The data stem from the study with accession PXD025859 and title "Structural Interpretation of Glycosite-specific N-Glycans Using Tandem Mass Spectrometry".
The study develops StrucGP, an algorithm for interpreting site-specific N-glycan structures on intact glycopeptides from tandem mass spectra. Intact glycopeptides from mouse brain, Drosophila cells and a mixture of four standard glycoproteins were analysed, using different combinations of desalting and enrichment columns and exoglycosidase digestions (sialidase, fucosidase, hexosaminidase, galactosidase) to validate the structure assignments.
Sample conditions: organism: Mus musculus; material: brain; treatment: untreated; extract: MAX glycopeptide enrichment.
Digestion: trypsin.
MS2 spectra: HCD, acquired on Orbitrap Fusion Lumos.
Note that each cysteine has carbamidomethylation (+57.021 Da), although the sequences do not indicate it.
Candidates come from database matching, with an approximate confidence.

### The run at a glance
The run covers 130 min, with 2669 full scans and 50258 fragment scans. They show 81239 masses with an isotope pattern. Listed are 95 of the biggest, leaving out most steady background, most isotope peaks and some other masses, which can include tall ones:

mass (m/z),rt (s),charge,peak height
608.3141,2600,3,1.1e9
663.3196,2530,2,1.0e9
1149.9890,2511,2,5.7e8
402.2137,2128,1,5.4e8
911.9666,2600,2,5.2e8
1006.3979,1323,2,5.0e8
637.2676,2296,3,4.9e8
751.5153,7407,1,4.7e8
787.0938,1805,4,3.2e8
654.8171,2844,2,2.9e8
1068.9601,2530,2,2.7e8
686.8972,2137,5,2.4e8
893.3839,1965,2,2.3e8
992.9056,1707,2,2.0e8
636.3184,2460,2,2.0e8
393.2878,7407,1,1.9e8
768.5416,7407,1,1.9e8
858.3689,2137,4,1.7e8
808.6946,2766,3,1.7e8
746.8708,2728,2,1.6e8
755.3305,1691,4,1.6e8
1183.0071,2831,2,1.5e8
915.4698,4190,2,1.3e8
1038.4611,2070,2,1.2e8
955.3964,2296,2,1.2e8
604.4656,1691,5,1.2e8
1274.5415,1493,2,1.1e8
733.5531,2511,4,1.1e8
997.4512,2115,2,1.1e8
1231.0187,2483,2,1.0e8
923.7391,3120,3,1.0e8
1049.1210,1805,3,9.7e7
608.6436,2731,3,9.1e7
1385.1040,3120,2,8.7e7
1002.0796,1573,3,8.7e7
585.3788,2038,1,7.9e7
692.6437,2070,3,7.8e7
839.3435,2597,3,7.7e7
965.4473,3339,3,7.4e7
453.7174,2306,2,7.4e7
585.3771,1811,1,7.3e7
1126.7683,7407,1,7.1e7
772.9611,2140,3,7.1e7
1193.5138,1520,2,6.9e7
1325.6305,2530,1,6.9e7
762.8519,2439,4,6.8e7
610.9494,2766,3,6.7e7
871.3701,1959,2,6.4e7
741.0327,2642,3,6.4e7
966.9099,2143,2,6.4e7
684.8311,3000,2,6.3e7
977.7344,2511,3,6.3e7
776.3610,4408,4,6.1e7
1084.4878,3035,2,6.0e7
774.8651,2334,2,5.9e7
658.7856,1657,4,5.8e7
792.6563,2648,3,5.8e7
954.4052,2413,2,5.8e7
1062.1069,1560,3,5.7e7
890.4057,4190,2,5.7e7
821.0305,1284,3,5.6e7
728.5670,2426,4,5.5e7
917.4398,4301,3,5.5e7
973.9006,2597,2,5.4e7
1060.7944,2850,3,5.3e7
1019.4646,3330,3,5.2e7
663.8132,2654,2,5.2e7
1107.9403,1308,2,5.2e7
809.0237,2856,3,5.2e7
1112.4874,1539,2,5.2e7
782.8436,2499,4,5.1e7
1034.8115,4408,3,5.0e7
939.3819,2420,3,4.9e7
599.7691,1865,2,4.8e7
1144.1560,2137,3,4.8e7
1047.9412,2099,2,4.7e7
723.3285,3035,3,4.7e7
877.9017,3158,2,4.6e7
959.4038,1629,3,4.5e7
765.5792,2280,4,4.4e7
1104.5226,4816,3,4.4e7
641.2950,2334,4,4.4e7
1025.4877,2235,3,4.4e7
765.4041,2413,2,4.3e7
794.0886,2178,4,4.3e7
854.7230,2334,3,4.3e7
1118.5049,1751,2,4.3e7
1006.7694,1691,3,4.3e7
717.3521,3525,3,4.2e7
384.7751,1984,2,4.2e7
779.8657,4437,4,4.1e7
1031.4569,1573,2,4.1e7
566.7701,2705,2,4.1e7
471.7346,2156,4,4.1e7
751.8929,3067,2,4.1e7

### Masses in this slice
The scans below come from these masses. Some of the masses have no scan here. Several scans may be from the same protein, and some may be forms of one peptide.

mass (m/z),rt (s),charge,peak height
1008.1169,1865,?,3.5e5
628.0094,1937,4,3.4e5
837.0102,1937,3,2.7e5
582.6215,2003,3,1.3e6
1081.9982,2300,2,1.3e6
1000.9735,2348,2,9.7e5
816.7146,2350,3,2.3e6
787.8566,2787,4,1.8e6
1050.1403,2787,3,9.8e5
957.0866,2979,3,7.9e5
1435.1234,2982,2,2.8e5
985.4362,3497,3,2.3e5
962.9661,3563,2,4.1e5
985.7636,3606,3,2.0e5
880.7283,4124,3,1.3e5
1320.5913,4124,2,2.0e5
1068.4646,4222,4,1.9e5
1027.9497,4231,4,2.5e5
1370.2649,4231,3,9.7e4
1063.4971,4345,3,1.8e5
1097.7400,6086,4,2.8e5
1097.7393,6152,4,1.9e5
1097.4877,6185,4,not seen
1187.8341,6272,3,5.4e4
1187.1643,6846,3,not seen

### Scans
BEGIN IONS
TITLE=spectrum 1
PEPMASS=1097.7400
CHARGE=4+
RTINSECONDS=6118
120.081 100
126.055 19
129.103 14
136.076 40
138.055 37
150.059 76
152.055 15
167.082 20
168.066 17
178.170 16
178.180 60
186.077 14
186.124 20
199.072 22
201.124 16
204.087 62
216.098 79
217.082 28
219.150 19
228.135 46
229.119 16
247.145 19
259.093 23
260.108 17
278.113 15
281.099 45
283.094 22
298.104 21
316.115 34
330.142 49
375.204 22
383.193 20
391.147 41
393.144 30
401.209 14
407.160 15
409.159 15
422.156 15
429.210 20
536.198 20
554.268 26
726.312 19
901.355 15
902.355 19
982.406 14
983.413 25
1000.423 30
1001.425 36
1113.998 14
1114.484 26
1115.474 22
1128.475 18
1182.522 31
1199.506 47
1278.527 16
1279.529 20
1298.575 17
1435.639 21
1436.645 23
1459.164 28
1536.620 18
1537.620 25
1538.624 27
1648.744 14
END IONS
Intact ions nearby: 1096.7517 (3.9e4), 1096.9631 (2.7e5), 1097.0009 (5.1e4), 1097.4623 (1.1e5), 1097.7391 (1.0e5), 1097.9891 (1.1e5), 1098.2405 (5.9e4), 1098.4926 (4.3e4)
Peptide call: SQNVSMESEVYDTPEN(deam)IVHGSGSQLFDHVAECLGDFMEK picked at isotope +1 - 0.90
From: Hexokinase-1 (Hk1, P17710)
Explained peaks: imm(F) at 120.081, y1-H2O at 129.103, imm(Y) at 136.076, b2-NH3 at 199.072, b2 at 216.098, b3 at 330.142, b4 at 429.210, y4 at 554.268, y6 at 726.312, y8-NH3 at 982.406, y8-NH3 13C at 983.413, y20^2+ at 1113.998, y9 at 1128.475, y21^2+ at 1182.522, y10 at 1199.506, y11 at 1298.575, y12 at 1435.639, y12 13C at 1436.645, y26^2+ at 1459.164, y29^2+ at 1648.744

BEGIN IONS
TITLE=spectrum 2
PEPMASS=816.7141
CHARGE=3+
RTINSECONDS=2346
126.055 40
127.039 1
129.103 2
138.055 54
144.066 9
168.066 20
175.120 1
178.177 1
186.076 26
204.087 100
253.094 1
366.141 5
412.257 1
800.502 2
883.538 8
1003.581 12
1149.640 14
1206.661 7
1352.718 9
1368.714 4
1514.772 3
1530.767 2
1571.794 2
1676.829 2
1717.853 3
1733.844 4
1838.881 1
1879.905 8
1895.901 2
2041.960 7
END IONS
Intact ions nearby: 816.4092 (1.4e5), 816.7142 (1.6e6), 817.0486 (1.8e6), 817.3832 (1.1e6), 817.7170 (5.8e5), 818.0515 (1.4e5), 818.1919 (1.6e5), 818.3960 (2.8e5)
Peptide call: no reliable match

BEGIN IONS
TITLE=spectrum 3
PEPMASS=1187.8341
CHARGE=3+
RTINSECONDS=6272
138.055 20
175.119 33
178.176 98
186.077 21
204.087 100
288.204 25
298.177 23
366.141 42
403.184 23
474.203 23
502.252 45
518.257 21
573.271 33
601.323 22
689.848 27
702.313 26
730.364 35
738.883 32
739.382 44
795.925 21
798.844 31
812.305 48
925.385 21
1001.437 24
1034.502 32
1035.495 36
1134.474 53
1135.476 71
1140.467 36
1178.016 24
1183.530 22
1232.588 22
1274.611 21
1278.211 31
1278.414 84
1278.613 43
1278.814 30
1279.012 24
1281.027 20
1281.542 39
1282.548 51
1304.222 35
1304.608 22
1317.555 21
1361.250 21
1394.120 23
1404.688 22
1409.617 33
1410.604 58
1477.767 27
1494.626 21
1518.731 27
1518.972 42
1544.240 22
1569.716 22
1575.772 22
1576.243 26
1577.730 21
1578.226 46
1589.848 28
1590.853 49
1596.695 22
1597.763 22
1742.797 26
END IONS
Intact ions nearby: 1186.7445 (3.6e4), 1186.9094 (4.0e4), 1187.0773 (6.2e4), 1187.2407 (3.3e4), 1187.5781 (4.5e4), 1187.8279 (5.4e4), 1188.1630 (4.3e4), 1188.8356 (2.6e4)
Peptide call: NVEMVEGNQGQMCINMEWGAFGDN(deam)GCLDDIR picked at isotope +1 - 0.85
From: Hexokinase-1 (Hk1, P17710)
Explained peaks: y1 at 175.119, y2 at 288.204, b4 at 474.203, y4 at 518.257, b5 at 573.271, b6 at 702.313, y14^2+ at 798.844, b9 at 1001.437, y10 at 1135.476, y11 at 1282.548, b12 at 1317.555, y13 at 1410.604, y26^2+ at 1494.626, y14 at 1596.695

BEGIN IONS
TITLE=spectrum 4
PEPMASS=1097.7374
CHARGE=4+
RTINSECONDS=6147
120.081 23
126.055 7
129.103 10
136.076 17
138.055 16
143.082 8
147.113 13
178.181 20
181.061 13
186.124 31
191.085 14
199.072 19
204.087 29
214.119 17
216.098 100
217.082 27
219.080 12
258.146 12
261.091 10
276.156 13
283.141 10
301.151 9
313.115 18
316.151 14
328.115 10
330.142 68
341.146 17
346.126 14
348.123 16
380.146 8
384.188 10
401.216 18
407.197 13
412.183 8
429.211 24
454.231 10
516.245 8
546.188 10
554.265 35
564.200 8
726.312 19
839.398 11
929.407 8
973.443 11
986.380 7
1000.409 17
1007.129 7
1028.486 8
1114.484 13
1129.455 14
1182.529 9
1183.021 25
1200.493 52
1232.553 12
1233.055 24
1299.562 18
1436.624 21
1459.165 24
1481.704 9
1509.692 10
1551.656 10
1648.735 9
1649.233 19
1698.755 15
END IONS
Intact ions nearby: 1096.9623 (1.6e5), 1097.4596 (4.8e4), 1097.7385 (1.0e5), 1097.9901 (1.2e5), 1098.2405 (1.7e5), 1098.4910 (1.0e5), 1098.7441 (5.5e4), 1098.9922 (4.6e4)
Peptide call: no reliable match

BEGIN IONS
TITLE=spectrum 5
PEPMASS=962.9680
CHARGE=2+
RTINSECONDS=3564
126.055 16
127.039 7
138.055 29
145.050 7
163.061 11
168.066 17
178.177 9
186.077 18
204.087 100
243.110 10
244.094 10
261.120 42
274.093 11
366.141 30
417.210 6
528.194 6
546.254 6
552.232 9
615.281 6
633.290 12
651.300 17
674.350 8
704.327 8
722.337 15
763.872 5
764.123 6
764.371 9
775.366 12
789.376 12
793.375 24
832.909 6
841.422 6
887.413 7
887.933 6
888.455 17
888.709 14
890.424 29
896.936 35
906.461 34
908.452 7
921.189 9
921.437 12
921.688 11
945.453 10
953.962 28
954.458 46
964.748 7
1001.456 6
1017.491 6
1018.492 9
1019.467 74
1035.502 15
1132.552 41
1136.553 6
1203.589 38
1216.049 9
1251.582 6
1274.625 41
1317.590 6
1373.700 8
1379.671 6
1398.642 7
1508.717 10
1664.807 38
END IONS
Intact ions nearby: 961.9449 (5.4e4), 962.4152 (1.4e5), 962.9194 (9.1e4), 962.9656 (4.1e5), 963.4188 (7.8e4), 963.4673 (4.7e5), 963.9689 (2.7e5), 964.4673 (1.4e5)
Peptide call: FTTSDVAAIETDKEGVQN - 0.99
From: Hexokinase-1 (Hk1, P17710)
Explained peaks: y2-H2O at 243.110, y2-NH3 at 244.094, y2 at 261.120, y4 at 417.210, y5 at 546.254, b5 at 552.232, b6-H2O at 633.290, b6 at 651.300, y6 at 674.350, b7-H2O at 704.327, b7 at 722.337, b8-H2O at 775.366, y7 at 789.376, b8 at 793.375, b16^2+ at 832.909, b17-H2O^2+ at 887.933, b9-H2O at 888.455, y8 at 890.424, b17^2+ at 896.936, b9 at 906.461, parent-H2O^2+ at 953.962, parent-NH3^2+ at 954.458, y9-H2O at 1001.456, b10-H2O at 1017.491, y9 at 1019.467, b10 at 1035.502, y10 at 1132.552, b11 at 1136.553, y11 at 1203.589, b12 at 1251.582, y12 at 1274.625, y13 at 1373.700, b13 at 1379.671, b14 at 1508.717, b16 at 1664.807

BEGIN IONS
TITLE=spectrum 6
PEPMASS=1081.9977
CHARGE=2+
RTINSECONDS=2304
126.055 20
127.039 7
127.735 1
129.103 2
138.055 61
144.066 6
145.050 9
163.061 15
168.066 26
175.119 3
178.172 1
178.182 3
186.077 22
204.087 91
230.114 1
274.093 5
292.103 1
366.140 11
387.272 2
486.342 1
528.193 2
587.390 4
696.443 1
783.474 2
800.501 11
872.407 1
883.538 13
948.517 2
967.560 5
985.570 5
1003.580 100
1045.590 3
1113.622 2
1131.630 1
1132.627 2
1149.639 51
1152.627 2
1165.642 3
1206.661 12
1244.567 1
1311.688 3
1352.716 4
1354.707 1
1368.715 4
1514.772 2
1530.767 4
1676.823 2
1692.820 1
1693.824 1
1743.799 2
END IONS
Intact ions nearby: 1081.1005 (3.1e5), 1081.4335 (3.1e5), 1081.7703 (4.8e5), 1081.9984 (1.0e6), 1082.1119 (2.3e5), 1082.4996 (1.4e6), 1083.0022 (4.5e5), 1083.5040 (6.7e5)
Peptide call: NVTVVLR, glycosylated (about 1362 Da of glycan, composition uncertain) - 0.90
From: Lysosome-associated membrane glycoprotein 1 (Lamp1, P11438)
Explained peaks: ox HexNAc fragment at 138.055, ox HexNAc fragment at 144.066, ox HexNAc-2H2O at 168.066, y1 at 175.119, ox HexNAc-H2O at 186.077, ox HexNAc at 204.087, ox HexHexNAc at 366.140, y3 at 387.272, y4 at 486.342, ox Hex2HexNAc at 528.193, y5 at 587.390, Y0 at 800.501, Y1 at 1003.580, Y1+Fuc at 1149.639, Y2 at 1206.661, Y2+Fuc at 1352.716, Y3 at 1368.715, Y4 at 1530.767, Y5 at 1692.820, Y5 13C at 1693.824

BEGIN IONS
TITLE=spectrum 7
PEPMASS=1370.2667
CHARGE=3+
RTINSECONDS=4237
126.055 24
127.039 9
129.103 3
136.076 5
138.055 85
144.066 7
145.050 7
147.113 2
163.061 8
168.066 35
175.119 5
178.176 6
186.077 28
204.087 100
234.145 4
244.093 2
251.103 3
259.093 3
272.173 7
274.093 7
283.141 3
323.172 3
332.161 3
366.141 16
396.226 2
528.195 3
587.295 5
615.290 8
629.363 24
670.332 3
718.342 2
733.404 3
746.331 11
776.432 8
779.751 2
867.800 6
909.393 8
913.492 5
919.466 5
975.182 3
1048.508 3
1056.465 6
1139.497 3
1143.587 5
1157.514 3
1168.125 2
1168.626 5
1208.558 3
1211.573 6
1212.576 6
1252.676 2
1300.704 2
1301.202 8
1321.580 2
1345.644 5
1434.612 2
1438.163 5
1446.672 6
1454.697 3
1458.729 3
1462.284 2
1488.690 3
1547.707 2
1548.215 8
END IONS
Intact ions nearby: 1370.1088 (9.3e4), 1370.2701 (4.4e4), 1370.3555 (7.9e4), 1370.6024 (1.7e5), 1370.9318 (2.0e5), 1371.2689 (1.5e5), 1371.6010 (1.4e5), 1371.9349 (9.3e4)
Peptide call: YSVQHMYFTYNLSDTEHFPNAISK carrying about 1216 Da of N-glycan of unsettled composition - 0.90
From: Lysosome-associated membrane glycoprotein 1 (Lamp1, P11438)
Explained peaks: y1-H2O at 129.103, imm(Y) at 136.076, ox HexNAc fragment at 138.055, ox HexNAc fragment at 144.066, y1 at 147.113, ox HexNAc-2H2O at 168.066, ox HexNAc-H2O at 186.077, ox HexNAc at 204.087, y2 at 234.145, b2 at 251.103, internal PNA at 283.141, b3-H2O at 332.161, ox HexHexNAc at 366.141, internal PNAI at 396.226, ox Hex2HexNAc at 528.195, a5 at 587.295, b5 at 615.290, y6 at 629.363, a6 at 718.342, b6 at 746.331, y7 at 776.432, b7 at 909.393, y8 at 913.492, b8 at 1056.465, b9-H2O at 1139.497, y10 at 1143.587, b9 at 1157.514, b22-NH3^2+ at 1321.580, y12 at 1345.644, b11 at 1434.612, Y0^2+ at 1446.672, y13 at 1458.729, b12 at 1547.707, Y1^2+ at 1548.215

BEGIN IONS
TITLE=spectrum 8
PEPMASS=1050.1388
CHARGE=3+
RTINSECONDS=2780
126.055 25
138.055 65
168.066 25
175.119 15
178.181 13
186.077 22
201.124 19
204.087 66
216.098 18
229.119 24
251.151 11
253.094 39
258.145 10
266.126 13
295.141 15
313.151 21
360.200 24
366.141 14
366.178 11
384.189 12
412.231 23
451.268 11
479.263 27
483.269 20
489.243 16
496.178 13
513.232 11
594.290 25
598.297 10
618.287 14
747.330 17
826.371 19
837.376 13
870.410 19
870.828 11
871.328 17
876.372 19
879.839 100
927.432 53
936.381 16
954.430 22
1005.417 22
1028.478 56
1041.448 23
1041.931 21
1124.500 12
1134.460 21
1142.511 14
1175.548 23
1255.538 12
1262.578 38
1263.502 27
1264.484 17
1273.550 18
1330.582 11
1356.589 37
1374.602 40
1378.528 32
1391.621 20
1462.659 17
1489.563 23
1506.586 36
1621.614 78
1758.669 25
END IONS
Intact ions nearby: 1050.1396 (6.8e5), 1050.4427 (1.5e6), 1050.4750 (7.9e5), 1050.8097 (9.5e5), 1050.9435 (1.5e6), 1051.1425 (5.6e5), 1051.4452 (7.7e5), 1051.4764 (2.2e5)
Peptide call: TNSDSALHQSTMTPSQAESFTGGSQDAHQK - 0.99
From: CREB-regulated transcription coactivator 1 (Crtc1, Q68ED7)
Explained peaks: b2 at 216.098, y2-NH3 at 258.145, internal PSQ-H2O at 295.141, internal PSQ at 313.151, internal PSQA at 384.189, y3 at 412.231, y4 at 483.269, internal PSQAE at 513.232, y5 at 598.297, b8 at 826.371, y8 at 870.410, y9 at 927.432, b9 at 954.430, y10 at 1028.478, b11-H2O at 1124.500, b11 at 1142.511, y11 at 1175.548, b12-H2O at 1255.538, y12 at 1262.578, b12 at 1273.550, b13-H2O at 1356.589, b13 at 1374.602, y13 at 1391.621, y14 at 1462.659
Likely co-fragmented peptide: DLIHDQDEEEEEEEGQR, 2+, precursor 1050.44. Ions: y1 at 175.119, b2 at 229.119, y3 at 360.200, b4 at 479.263, y4 at 489.243, b5 at 594.290, y5 at 618.287, y6 at 747.330, b7 at 837.376, y7 at 876.372, y8 at 1005.417, y9 at 1134.460, y10 at 1263.502, y11 at 1378.528, y12 at 1506.586, y13 at 1621.614, y14 at 1758.669

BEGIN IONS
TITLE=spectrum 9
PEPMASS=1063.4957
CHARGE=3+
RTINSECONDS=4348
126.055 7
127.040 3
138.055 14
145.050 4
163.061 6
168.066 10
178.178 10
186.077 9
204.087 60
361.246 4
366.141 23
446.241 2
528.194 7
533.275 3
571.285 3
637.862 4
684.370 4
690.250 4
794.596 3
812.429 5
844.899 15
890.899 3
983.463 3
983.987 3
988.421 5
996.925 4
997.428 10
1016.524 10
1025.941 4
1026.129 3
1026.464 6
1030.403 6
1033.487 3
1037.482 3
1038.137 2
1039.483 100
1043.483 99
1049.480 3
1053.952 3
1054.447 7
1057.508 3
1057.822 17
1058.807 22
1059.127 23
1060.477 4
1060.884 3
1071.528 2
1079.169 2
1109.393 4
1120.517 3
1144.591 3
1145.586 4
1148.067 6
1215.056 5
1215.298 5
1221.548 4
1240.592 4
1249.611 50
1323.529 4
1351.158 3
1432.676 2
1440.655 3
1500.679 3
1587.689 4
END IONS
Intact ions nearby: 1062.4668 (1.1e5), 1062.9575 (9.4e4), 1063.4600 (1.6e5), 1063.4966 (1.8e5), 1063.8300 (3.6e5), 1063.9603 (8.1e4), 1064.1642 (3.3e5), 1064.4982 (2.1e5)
Peptide call: unidentified

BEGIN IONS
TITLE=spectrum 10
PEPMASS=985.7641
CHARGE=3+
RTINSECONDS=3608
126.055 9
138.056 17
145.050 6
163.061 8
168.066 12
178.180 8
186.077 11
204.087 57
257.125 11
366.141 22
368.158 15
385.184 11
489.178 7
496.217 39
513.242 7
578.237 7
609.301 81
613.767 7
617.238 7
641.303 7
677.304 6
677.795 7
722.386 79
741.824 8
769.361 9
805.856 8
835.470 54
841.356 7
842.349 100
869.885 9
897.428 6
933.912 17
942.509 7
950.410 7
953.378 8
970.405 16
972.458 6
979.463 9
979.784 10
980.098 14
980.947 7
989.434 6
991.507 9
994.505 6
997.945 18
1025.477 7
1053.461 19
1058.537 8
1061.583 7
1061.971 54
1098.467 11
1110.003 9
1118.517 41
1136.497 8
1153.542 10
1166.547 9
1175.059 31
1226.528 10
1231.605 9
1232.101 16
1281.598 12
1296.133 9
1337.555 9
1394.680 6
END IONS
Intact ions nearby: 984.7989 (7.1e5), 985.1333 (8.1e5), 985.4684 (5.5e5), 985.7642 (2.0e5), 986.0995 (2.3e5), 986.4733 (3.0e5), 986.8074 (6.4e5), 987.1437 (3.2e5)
Peptide call: LSSQCLHQN(deam)GETVYNSGDTWVQDCR - 0.30; or LSSQCLHQ(deam)NGETVYNSGDTWVQDCR - 0.05
Localization is not certain.
From: Protein kinase C-binding protein NELL2 (Nell2, Q61220), if the peptide is right
Explained peaks, taking the likeliest candidate: y4 at 578.237, y5 at 677.304, y14-NH3^2+ at 842.349, parent-NH3^3+ at 980.098, y9 at 1136.497, y11 at 1337.555

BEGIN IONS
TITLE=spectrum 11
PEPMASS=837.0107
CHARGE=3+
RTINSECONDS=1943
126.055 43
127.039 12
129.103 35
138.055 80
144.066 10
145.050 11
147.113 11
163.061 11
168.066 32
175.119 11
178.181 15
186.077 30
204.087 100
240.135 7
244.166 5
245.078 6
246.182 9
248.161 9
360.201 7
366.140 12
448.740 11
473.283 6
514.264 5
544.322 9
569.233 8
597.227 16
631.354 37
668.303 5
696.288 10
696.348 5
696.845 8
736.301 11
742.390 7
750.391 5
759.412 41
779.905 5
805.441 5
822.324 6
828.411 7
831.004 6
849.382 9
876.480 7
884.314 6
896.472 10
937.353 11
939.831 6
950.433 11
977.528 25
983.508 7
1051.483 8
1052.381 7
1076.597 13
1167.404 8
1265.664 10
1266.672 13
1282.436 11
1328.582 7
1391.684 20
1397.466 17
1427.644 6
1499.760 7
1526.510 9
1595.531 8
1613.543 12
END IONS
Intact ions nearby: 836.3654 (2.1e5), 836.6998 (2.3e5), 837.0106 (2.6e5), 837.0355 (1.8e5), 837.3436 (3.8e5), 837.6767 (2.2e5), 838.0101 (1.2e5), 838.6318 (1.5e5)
Peptide call: YRDEEEDDDDDESHQSALANR - 0.99
From: Phosphatase and actin regulator 4 (Phactr4, Q501J7)
Explained peaks: y1 at 175.119, y3 at 360.201, y8^2+ at 448.740, y4 at 473.283, y5 at 544.322, y6 at 631.354, y7-NH3 at 742.390, y7 at 759.412, b6 at 822.324, parent-H2O^3+ at 831.004, y8 at 896.472, b7 at 937.353, b15^2+ at 939.831, y9 at 983.508, b8 at 1052.381, b9 at 1167.404, b10 at 1282.436, b11 at 1397.466, b12 at 1526.510, b13-H2O at 1595.531, b13 at 1613.543

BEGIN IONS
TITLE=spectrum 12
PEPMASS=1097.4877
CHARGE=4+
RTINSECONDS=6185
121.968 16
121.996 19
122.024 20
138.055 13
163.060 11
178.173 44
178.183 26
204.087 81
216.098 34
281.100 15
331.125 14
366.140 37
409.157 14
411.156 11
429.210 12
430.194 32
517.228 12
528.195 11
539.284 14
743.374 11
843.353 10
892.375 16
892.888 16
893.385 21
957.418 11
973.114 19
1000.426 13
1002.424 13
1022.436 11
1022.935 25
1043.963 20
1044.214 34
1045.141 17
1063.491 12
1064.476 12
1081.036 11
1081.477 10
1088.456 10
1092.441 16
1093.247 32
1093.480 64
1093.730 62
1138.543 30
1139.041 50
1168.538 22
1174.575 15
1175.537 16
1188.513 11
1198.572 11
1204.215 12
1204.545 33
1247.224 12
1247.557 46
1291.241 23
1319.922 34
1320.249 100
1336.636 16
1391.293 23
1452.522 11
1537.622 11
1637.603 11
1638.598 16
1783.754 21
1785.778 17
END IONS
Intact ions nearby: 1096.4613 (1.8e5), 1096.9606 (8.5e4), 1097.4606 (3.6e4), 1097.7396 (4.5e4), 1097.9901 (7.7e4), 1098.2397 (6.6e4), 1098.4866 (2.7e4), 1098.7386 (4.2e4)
Peptide call: SQN(deam)VSMESEVYDTPENIVHGSGSQLFDHVAECLGDFMEK - 0.30
From: Hexokinase-1 (Hk1, P17710), if the peptide is right
Explained peaks: b2 at 216.098, b3 at 331.125, b4 at 430.194, b5 at 517.228, b29^3+ at 1063.491, b10 at 1092.441, parent-NH3^4+ at 1093.247, y32^3+ at 1204.215, y32^3+ 13C at 1204.545, y33^3+ at 1247.224, y33^3+ 13C at 1247.557, y35^3+ at 1319.922, y35^3+ 13C at 1320.249, y24-H2O^2+ at 1336.636, y37^3+ at 1391.293

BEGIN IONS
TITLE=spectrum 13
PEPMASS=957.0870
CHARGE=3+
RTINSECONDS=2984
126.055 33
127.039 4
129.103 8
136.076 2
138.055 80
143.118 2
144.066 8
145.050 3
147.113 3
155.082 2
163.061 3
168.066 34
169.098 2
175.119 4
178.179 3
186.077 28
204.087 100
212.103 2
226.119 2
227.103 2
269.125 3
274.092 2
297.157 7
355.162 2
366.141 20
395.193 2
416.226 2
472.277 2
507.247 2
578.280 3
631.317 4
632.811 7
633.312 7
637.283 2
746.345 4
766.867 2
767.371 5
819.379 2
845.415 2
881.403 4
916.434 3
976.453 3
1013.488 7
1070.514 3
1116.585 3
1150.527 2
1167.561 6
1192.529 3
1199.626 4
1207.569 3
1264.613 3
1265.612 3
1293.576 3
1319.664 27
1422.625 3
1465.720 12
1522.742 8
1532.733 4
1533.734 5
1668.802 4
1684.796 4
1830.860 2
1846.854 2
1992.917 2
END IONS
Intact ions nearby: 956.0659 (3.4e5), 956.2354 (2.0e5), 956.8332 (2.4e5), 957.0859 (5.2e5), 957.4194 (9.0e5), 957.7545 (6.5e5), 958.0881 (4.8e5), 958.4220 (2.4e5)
Peptide call: GLGADPGLERSN(HexNAc2Hex3Fuc1)WSPM(ox)K - 0.90
From: Mitochondrial ribosomal protein L3 (Mrpl3, D6RI16)
Explained peaks: y1-H2O at 129.103, ox HexNAc fragment at 138.055, a2 at 143.118, ox HexNAc fragment at 144.066, y1 at 147.113, internal PG at 155.082, ox HexNAc-2H2O at 168.066, ox HexNAc-H2O at 186.077, ox HexNAc at 204.087, ox HexHexNAc at 366.141, Y2^3+ at 746.345, y13^2+ at 766.867, y9 at 1150.527, b12 at 1167.561, y10-CH4SO at 1199.626, y13 at 1532.733, y13 13C at 1533.734, b16 at 1684.796, Y0 at 1830.860

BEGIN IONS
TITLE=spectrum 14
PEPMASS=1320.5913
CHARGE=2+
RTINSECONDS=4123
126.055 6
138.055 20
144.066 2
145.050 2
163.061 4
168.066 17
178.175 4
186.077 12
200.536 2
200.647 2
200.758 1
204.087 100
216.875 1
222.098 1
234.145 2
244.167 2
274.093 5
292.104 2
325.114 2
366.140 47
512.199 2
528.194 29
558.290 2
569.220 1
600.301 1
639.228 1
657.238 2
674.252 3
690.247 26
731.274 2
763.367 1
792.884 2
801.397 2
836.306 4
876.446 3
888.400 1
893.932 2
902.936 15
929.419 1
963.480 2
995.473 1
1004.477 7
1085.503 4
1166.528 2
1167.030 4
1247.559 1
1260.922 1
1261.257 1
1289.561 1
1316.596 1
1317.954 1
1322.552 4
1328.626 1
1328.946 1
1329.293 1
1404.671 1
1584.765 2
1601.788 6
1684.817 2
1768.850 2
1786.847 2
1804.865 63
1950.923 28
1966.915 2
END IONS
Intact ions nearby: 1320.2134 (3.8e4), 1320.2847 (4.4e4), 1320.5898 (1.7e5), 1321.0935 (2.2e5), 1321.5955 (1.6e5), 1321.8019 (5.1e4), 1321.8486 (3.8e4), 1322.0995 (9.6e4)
Peptide call: DATIQAYLSSGNFSK carrying about 1038 Da of N-glycan of unsettled composition - 0.90
From: Lysosome-associated membrane glycoprotein 1 (Lamp1, P11438)
Explained peaks: ox HexNAc fragment at 138.055, ox HexNAc fragment at 144.066, ox HexNAc-2H2O at 168.066, ox HexNAc-H2O at 186.077, ox HexNAc at 204.087, y2 at 234.145, ox HexHexNAc at 366.140, ox HexHexNAcFuc at 512.199, ox Hex2HexNAc at 528.194, b6 at 600.301, b7 at 763.367, Y0^2+ at 801.397, b8 at 876.446, Y1^2+ at 902.936, b9 at 963.480, Y2^2+ at 1004.477, Y3^2+ at 1085.503, Y4^2+ at 1166.528, Y4^2+ 13C at 1167.030, Y5^2+ at 1247.559, Y0 at 1601.788, Y1 at 1804.865, Y1+Fuc at 1950.923

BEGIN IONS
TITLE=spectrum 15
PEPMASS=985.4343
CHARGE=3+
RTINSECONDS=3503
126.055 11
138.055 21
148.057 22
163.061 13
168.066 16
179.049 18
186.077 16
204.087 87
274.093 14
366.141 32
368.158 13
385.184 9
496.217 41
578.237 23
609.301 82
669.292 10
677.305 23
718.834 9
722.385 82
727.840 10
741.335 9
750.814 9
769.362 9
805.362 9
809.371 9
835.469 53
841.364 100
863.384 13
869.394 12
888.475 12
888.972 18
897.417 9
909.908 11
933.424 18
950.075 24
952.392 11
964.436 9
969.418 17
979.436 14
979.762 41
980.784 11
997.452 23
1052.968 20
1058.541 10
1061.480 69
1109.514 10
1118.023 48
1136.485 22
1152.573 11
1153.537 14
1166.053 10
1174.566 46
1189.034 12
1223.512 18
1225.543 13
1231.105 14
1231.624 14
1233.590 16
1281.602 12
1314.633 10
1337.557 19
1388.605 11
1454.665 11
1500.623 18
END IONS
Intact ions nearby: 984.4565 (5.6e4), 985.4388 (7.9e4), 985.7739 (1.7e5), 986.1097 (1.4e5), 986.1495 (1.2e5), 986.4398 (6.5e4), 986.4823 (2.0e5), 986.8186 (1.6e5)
Peptide call: LSSQCLHQNGETVYNSGDTWVQDCR - 0.90
From: Protein kinase C-binding protein NELL2 (Nell2, Q61220)
Explained peaks: y4 at 578.237, y5 at 677.305, b13-H2O^2+ at 718.834, b13^2+ at 727.840, y12^2+ at 750.814, b14^2+ at 809.371, y6 at 863.384, b16^2+ at 909.908, y7 at 964.436, parent-H2O^3+ at 979.436, parent-NH3^3+ at 979.762, y9 at 1136.485, b21^2+ at 1189.034, y10 at 1223.512, y11 at 1337.557, b13 at 1454.665, y12 at 1500.623

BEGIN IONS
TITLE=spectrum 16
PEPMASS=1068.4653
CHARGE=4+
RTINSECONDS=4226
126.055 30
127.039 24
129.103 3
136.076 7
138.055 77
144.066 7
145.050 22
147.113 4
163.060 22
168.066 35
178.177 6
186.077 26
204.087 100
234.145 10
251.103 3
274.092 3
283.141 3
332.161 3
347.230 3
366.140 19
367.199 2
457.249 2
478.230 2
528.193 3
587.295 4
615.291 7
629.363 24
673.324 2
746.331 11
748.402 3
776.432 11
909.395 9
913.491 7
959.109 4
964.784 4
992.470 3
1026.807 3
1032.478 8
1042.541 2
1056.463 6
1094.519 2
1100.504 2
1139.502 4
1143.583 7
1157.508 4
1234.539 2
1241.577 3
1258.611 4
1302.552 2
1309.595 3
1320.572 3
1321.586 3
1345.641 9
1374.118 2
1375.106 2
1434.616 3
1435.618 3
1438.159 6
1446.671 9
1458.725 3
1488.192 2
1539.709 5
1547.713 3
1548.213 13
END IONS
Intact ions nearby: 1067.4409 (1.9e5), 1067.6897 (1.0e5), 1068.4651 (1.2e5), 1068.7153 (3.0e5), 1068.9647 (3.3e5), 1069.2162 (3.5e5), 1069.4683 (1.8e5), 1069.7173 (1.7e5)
Peptide call: YSVQHMYFTYNLSDTEHFPNAISK plus an N-glycan near 1379 Da; its composition is open - 0.90
From: Lysosome-associated membrane glycoprotein 1 (Lamp1, P11438)
Explained peaks: y1-H2O at 129.103, imm(Y) at 136.076, ox HexNAc fragment at 138.055, ox HexNAc fragment at 144.066, y1 at 147.113, ox HexNAc-2H2O at 168.066, ox HexNAc-H2O at 186.077, ox HexNAc at 204.087, y2 at 234.145, b2 at 251.103, internal PNA at 283.141, b3-H2O at 332.161, y3 at 347.230, ox HexHexNAc at 366.140, y8^2+ at 457.249, b4 at 478.230, ox Hex2HexNAc at 528.193, a5 at 587.295, b5 at 615.291, y6 at 629.363, y12^2+ at 673.324, b6 at 746.331, y7 at 776.432, b7 at 909.395, y8 at 913.491, Y0^3+ at 964.784, y17^2+ at 992.470, Y1^3+ at 1032.478, y9 at 1042.541, b8 at 1056.463, b9-H2O at 1139.502, y10 at 1143.583, b9 at 1157.508, y11-NH3 at 1241.577, y11 at 1258.611, b10 at 1320.572, b22-NH3^2+ at 1321.586, y12 at 1345.641, b11 at 1434.616, b11 13C at 1435.618, Y0^2+ at 1446.671, y13 at 1458.725, b12 at 1547.713, Y1^2+ at 1548.213

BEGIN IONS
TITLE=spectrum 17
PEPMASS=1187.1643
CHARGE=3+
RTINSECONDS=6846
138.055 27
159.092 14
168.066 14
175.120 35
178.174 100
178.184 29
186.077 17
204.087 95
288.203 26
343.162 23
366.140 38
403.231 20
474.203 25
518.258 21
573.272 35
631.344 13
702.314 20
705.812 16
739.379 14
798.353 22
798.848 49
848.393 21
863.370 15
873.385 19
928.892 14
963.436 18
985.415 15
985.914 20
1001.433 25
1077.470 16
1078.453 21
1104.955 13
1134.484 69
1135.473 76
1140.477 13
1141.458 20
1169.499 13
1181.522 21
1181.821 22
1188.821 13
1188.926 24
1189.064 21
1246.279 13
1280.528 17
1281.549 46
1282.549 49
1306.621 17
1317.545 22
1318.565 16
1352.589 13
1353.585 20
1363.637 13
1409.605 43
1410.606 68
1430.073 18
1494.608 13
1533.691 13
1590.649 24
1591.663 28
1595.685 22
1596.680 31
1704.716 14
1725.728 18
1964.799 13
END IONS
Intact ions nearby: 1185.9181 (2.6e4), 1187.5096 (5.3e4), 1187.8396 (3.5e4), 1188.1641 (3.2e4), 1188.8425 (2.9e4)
Peptide call: NVEMVEGNQGQMCINMEWGAFGDNGCLDDIR - 0.90
From: Hexokinase-1 (Hk1, P17710)
Explained peaks: imm(W) at 159.092, y1 at 175.120, y2 at 288.203, b3 at 343.162, y3 at 403.231, b4 at 474.203, y4 at 518.258, b5 at 573.272, y5 at 631.344, b6 at 702.314, y14^2+ at 798.353, y7 at 848.393, b8 at 873.385, y17^2+ at 985.415, y17^2+ 13C at 985.914, b9 at 1001.433, y9 at 1077.470, y10 at 1134.484, b11-NH3 at 1169.499, y11 at 1281.549, y11 13C at 1282.549, b12 at 1317.545, y12 at 1352.589, y12 13C at 1353.585, y13 at 1409.605, y13 13C at 1410.606, y14 at 1595.685, y14 13C at 1596.680, b15 at 1704.716, b17 at 1964.799

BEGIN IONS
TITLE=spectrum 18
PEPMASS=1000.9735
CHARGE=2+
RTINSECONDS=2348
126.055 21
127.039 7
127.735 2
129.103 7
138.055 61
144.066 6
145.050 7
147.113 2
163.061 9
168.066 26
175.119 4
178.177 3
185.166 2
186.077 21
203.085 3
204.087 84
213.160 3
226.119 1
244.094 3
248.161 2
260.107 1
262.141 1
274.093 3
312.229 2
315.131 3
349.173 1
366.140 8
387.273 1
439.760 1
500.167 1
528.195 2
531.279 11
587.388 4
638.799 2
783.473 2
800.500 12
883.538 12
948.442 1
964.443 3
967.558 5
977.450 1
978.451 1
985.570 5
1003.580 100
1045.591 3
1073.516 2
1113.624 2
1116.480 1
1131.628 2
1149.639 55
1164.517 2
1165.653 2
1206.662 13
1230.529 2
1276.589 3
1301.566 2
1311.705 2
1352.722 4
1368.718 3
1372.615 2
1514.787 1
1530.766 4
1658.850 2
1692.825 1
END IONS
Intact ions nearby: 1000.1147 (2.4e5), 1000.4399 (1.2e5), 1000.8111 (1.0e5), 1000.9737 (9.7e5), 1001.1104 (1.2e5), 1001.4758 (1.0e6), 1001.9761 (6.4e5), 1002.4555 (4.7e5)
Peptide call: N(HexNAc2Hex4Fuc1)VTVVLR - 0.90
From: Lysosome-associated membrane glycoprotein 1 (Lamp1, P11438)
Explained peaks: ox HexNAc fragment at 138.055, ox HexNAc fragment at 144.066, ox HexNAc-2H2O at 168.066, y1 at 175.119, internal VL-CO at 185.166, ox HexNAc-H2O at 186.077, ox HexNAc at 204.087, internal VL at 213.160, internal VVL at 312.229, ox HexHexNAc at 366.140, y3 at 387.273, ox Hex2HexNAc at 528.195, y5 at 587.388, Y0 at 800.500, Y1 at 1003.580, Y1+Fuc at 1149.639, Y2 at 1206.662, Y2+Fuc at 1352.722, Y3 at 1368.718, Y4 at 1530.766, Y5 at 1692.825

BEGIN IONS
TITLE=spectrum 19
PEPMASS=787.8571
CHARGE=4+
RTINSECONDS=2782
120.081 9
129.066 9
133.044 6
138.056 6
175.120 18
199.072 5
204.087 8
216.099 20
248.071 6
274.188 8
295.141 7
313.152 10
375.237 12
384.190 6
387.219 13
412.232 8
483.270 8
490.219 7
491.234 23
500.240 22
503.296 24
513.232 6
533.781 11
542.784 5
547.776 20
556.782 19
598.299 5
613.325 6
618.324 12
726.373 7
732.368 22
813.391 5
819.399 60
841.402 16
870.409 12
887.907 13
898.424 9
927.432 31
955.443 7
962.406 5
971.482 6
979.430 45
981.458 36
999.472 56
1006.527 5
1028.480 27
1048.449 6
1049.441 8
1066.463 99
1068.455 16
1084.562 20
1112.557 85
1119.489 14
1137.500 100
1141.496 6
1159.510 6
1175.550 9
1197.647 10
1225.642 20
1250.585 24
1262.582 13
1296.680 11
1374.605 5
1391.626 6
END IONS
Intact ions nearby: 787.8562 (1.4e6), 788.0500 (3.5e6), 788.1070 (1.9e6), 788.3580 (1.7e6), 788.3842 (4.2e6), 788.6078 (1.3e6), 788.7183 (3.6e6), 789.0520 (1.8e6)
Same neutral mass as scan 8, in a different charge state and at about the same time. Shared peaks include scan 8's y4, y5, y8, y9, y10, y11, y12 and y13.
Peptide call: TNSDSALHQSTMTPSQAESFTGGSQDAHQK - 0.90
From: CREB-regulated transcription coactivator 1 (Crtc1, Q68ED7)
Explained peaks: imm(F) at 120.081, b2-NH3 at 199.072, b2 at 216.099, y3 at 412.232, y4 at 483.270, y5 at 598.299, y7 at 813.391, y8 at 870.409, y17^2+ at 887.907, y9 at 927.432, y10 at 1028.480, b23-H2O^2+ at 1159.510, y11 at 1175.550, y12 at 1262.582, b13 at 1374.605, y13 at 1391.626
Likely co-fragmented peptide: MVRPNQDGTLIASCSNDQTVR, 3+, precursor 788.05. Ions: y1 at 175.120, y2 at 274.188, y3 at 375.237, b3 at 387.219, y4 at 503.296, y5 at 618.324, b6 at 726.373, y6 at 732.368, y7 at 819.399, b7 at 841.402, b8 at 898.424, y8 at 979.430, b9 at 999.472, y9 at 1066.463, b10 at 1112.557, y10 at 1137.500, b11 at 1225.642, y11 at 1250.585, b12 at 1296.680

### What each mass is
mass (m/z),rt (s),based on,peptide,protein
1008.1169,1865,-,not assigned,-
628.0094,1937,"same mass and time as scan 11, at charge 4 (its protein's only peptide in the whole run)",YRDEEEDDDDDESHQSALANR,Phactr4 (rests on one peptide)
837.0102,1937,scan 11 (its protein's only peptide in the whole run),YRDEEEDDDDDESHQSALANR,Phactr4 (rests on one peptide)
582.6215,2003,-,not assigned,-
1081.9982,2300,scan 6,"NVTVVLR, glycosylated (about 1362 Da of glycan, composition uncertain)",Lamp1
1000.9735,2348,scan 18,N(HexNAc2Hex4Fuc1)VTVVLR,Lamp1
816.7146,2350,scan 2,not assigned,-
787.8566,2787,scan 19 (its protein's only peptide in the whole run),TNSDSALHQSTMTPSQAESFTGGSQDAHQK,Crtc1 (rests on one peptide)
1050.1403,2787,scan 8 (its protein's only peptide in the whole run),TNSDSALHQSTMTPSQAESFTGGSQDAHQK,Crtc1 (rests on one peptide)
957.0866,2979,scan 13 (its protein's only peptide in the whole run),GLGADPGLERSN(HexNAc2Hex3Fuc1)WSPM(ox)K,Mrpl3 (rests on one peptide)
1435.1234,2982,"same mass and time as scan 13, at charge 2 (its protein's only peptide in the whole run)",GLGADPGLERSN(HexNAc2Hex3Fuc1)WSPM(ox)K,Mrpl3 (rests on one peptide)
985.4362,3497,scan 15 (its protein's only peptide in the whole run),LSSQCLHQNGETVYNSGDTWVQDCR,Nell2 (rests on one peptide)
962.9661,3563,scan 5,FTTSDVAAIETDKEGVQN,Hk1
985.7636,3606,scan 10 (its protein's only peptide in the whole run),LSSQCLHQN(deam)GETVYNSGDTWVQDCR (only a guess),"Nell2, if the peptide is right (rests on one peptide)"
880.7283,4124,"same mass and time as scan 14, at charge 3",DATIQAYLSSGNFSK carrying about 1038 Da of N-glycan of unsettled composition,Lamp1
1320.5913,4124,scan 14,DATIQAYLSSGNFSK plus an N-glycan near 1038 Da; its composition is open,Lamp1
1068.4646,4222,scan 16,"YSVQHMYFTYNLSDTEHFPNAISK with an N-glycan of about 1379 Da, composition not settled",Lamp1
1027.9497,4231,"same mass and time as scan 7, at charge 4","YSVQHMYFTYNLSDTEHFPNAISK, glycosylated (about 1216 Da of glycan, composition uncertain)",Lamp1
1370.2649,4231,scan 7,YSVQHMYFTYNLSDTEHFPNAISK carrying about 1216 Da of N-glycan of unsettled composition,Lamp1
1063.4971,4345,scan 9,not assigned,-
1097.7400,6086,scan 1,SQNVSMESEVYDTPEN(deam)IVHGSGSQLFDHVAECLGDFMEK picked at isotope +1,Hk1
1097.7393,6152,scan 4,not assigned,-
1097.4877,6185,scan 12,SQN(deam)VSMESEVYDTPENIVHGSGSQLFDHVAECLGDFMEK (only a guess),"Hk1, if the peptide is right"
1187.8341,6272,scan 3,NVEMVEGNQGQMCINMEWGAFGDN(deam)GCLDDIR picked at isotope +1,Hk1
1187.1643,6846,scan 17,NVEMVEGNQGQMCINMEWGAFGDNGCLDDIR,Hk1

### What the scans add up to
- Scans 1, 3, 5 and 17: 3 peptides of Hexokinase-1 (Hk1, P17710). These scans cover residues 158-196, 390-407 and 748-778 of its 974 residues. Scan 12 may belong here too.
- Scans 6, 7, 14, 16 and 18: 3 peptides of Lysosome-associated membrane glycoprotein 1 (Lamp1, P11438). These scans cover residues 105-128 and 159-180 of its 406 residues.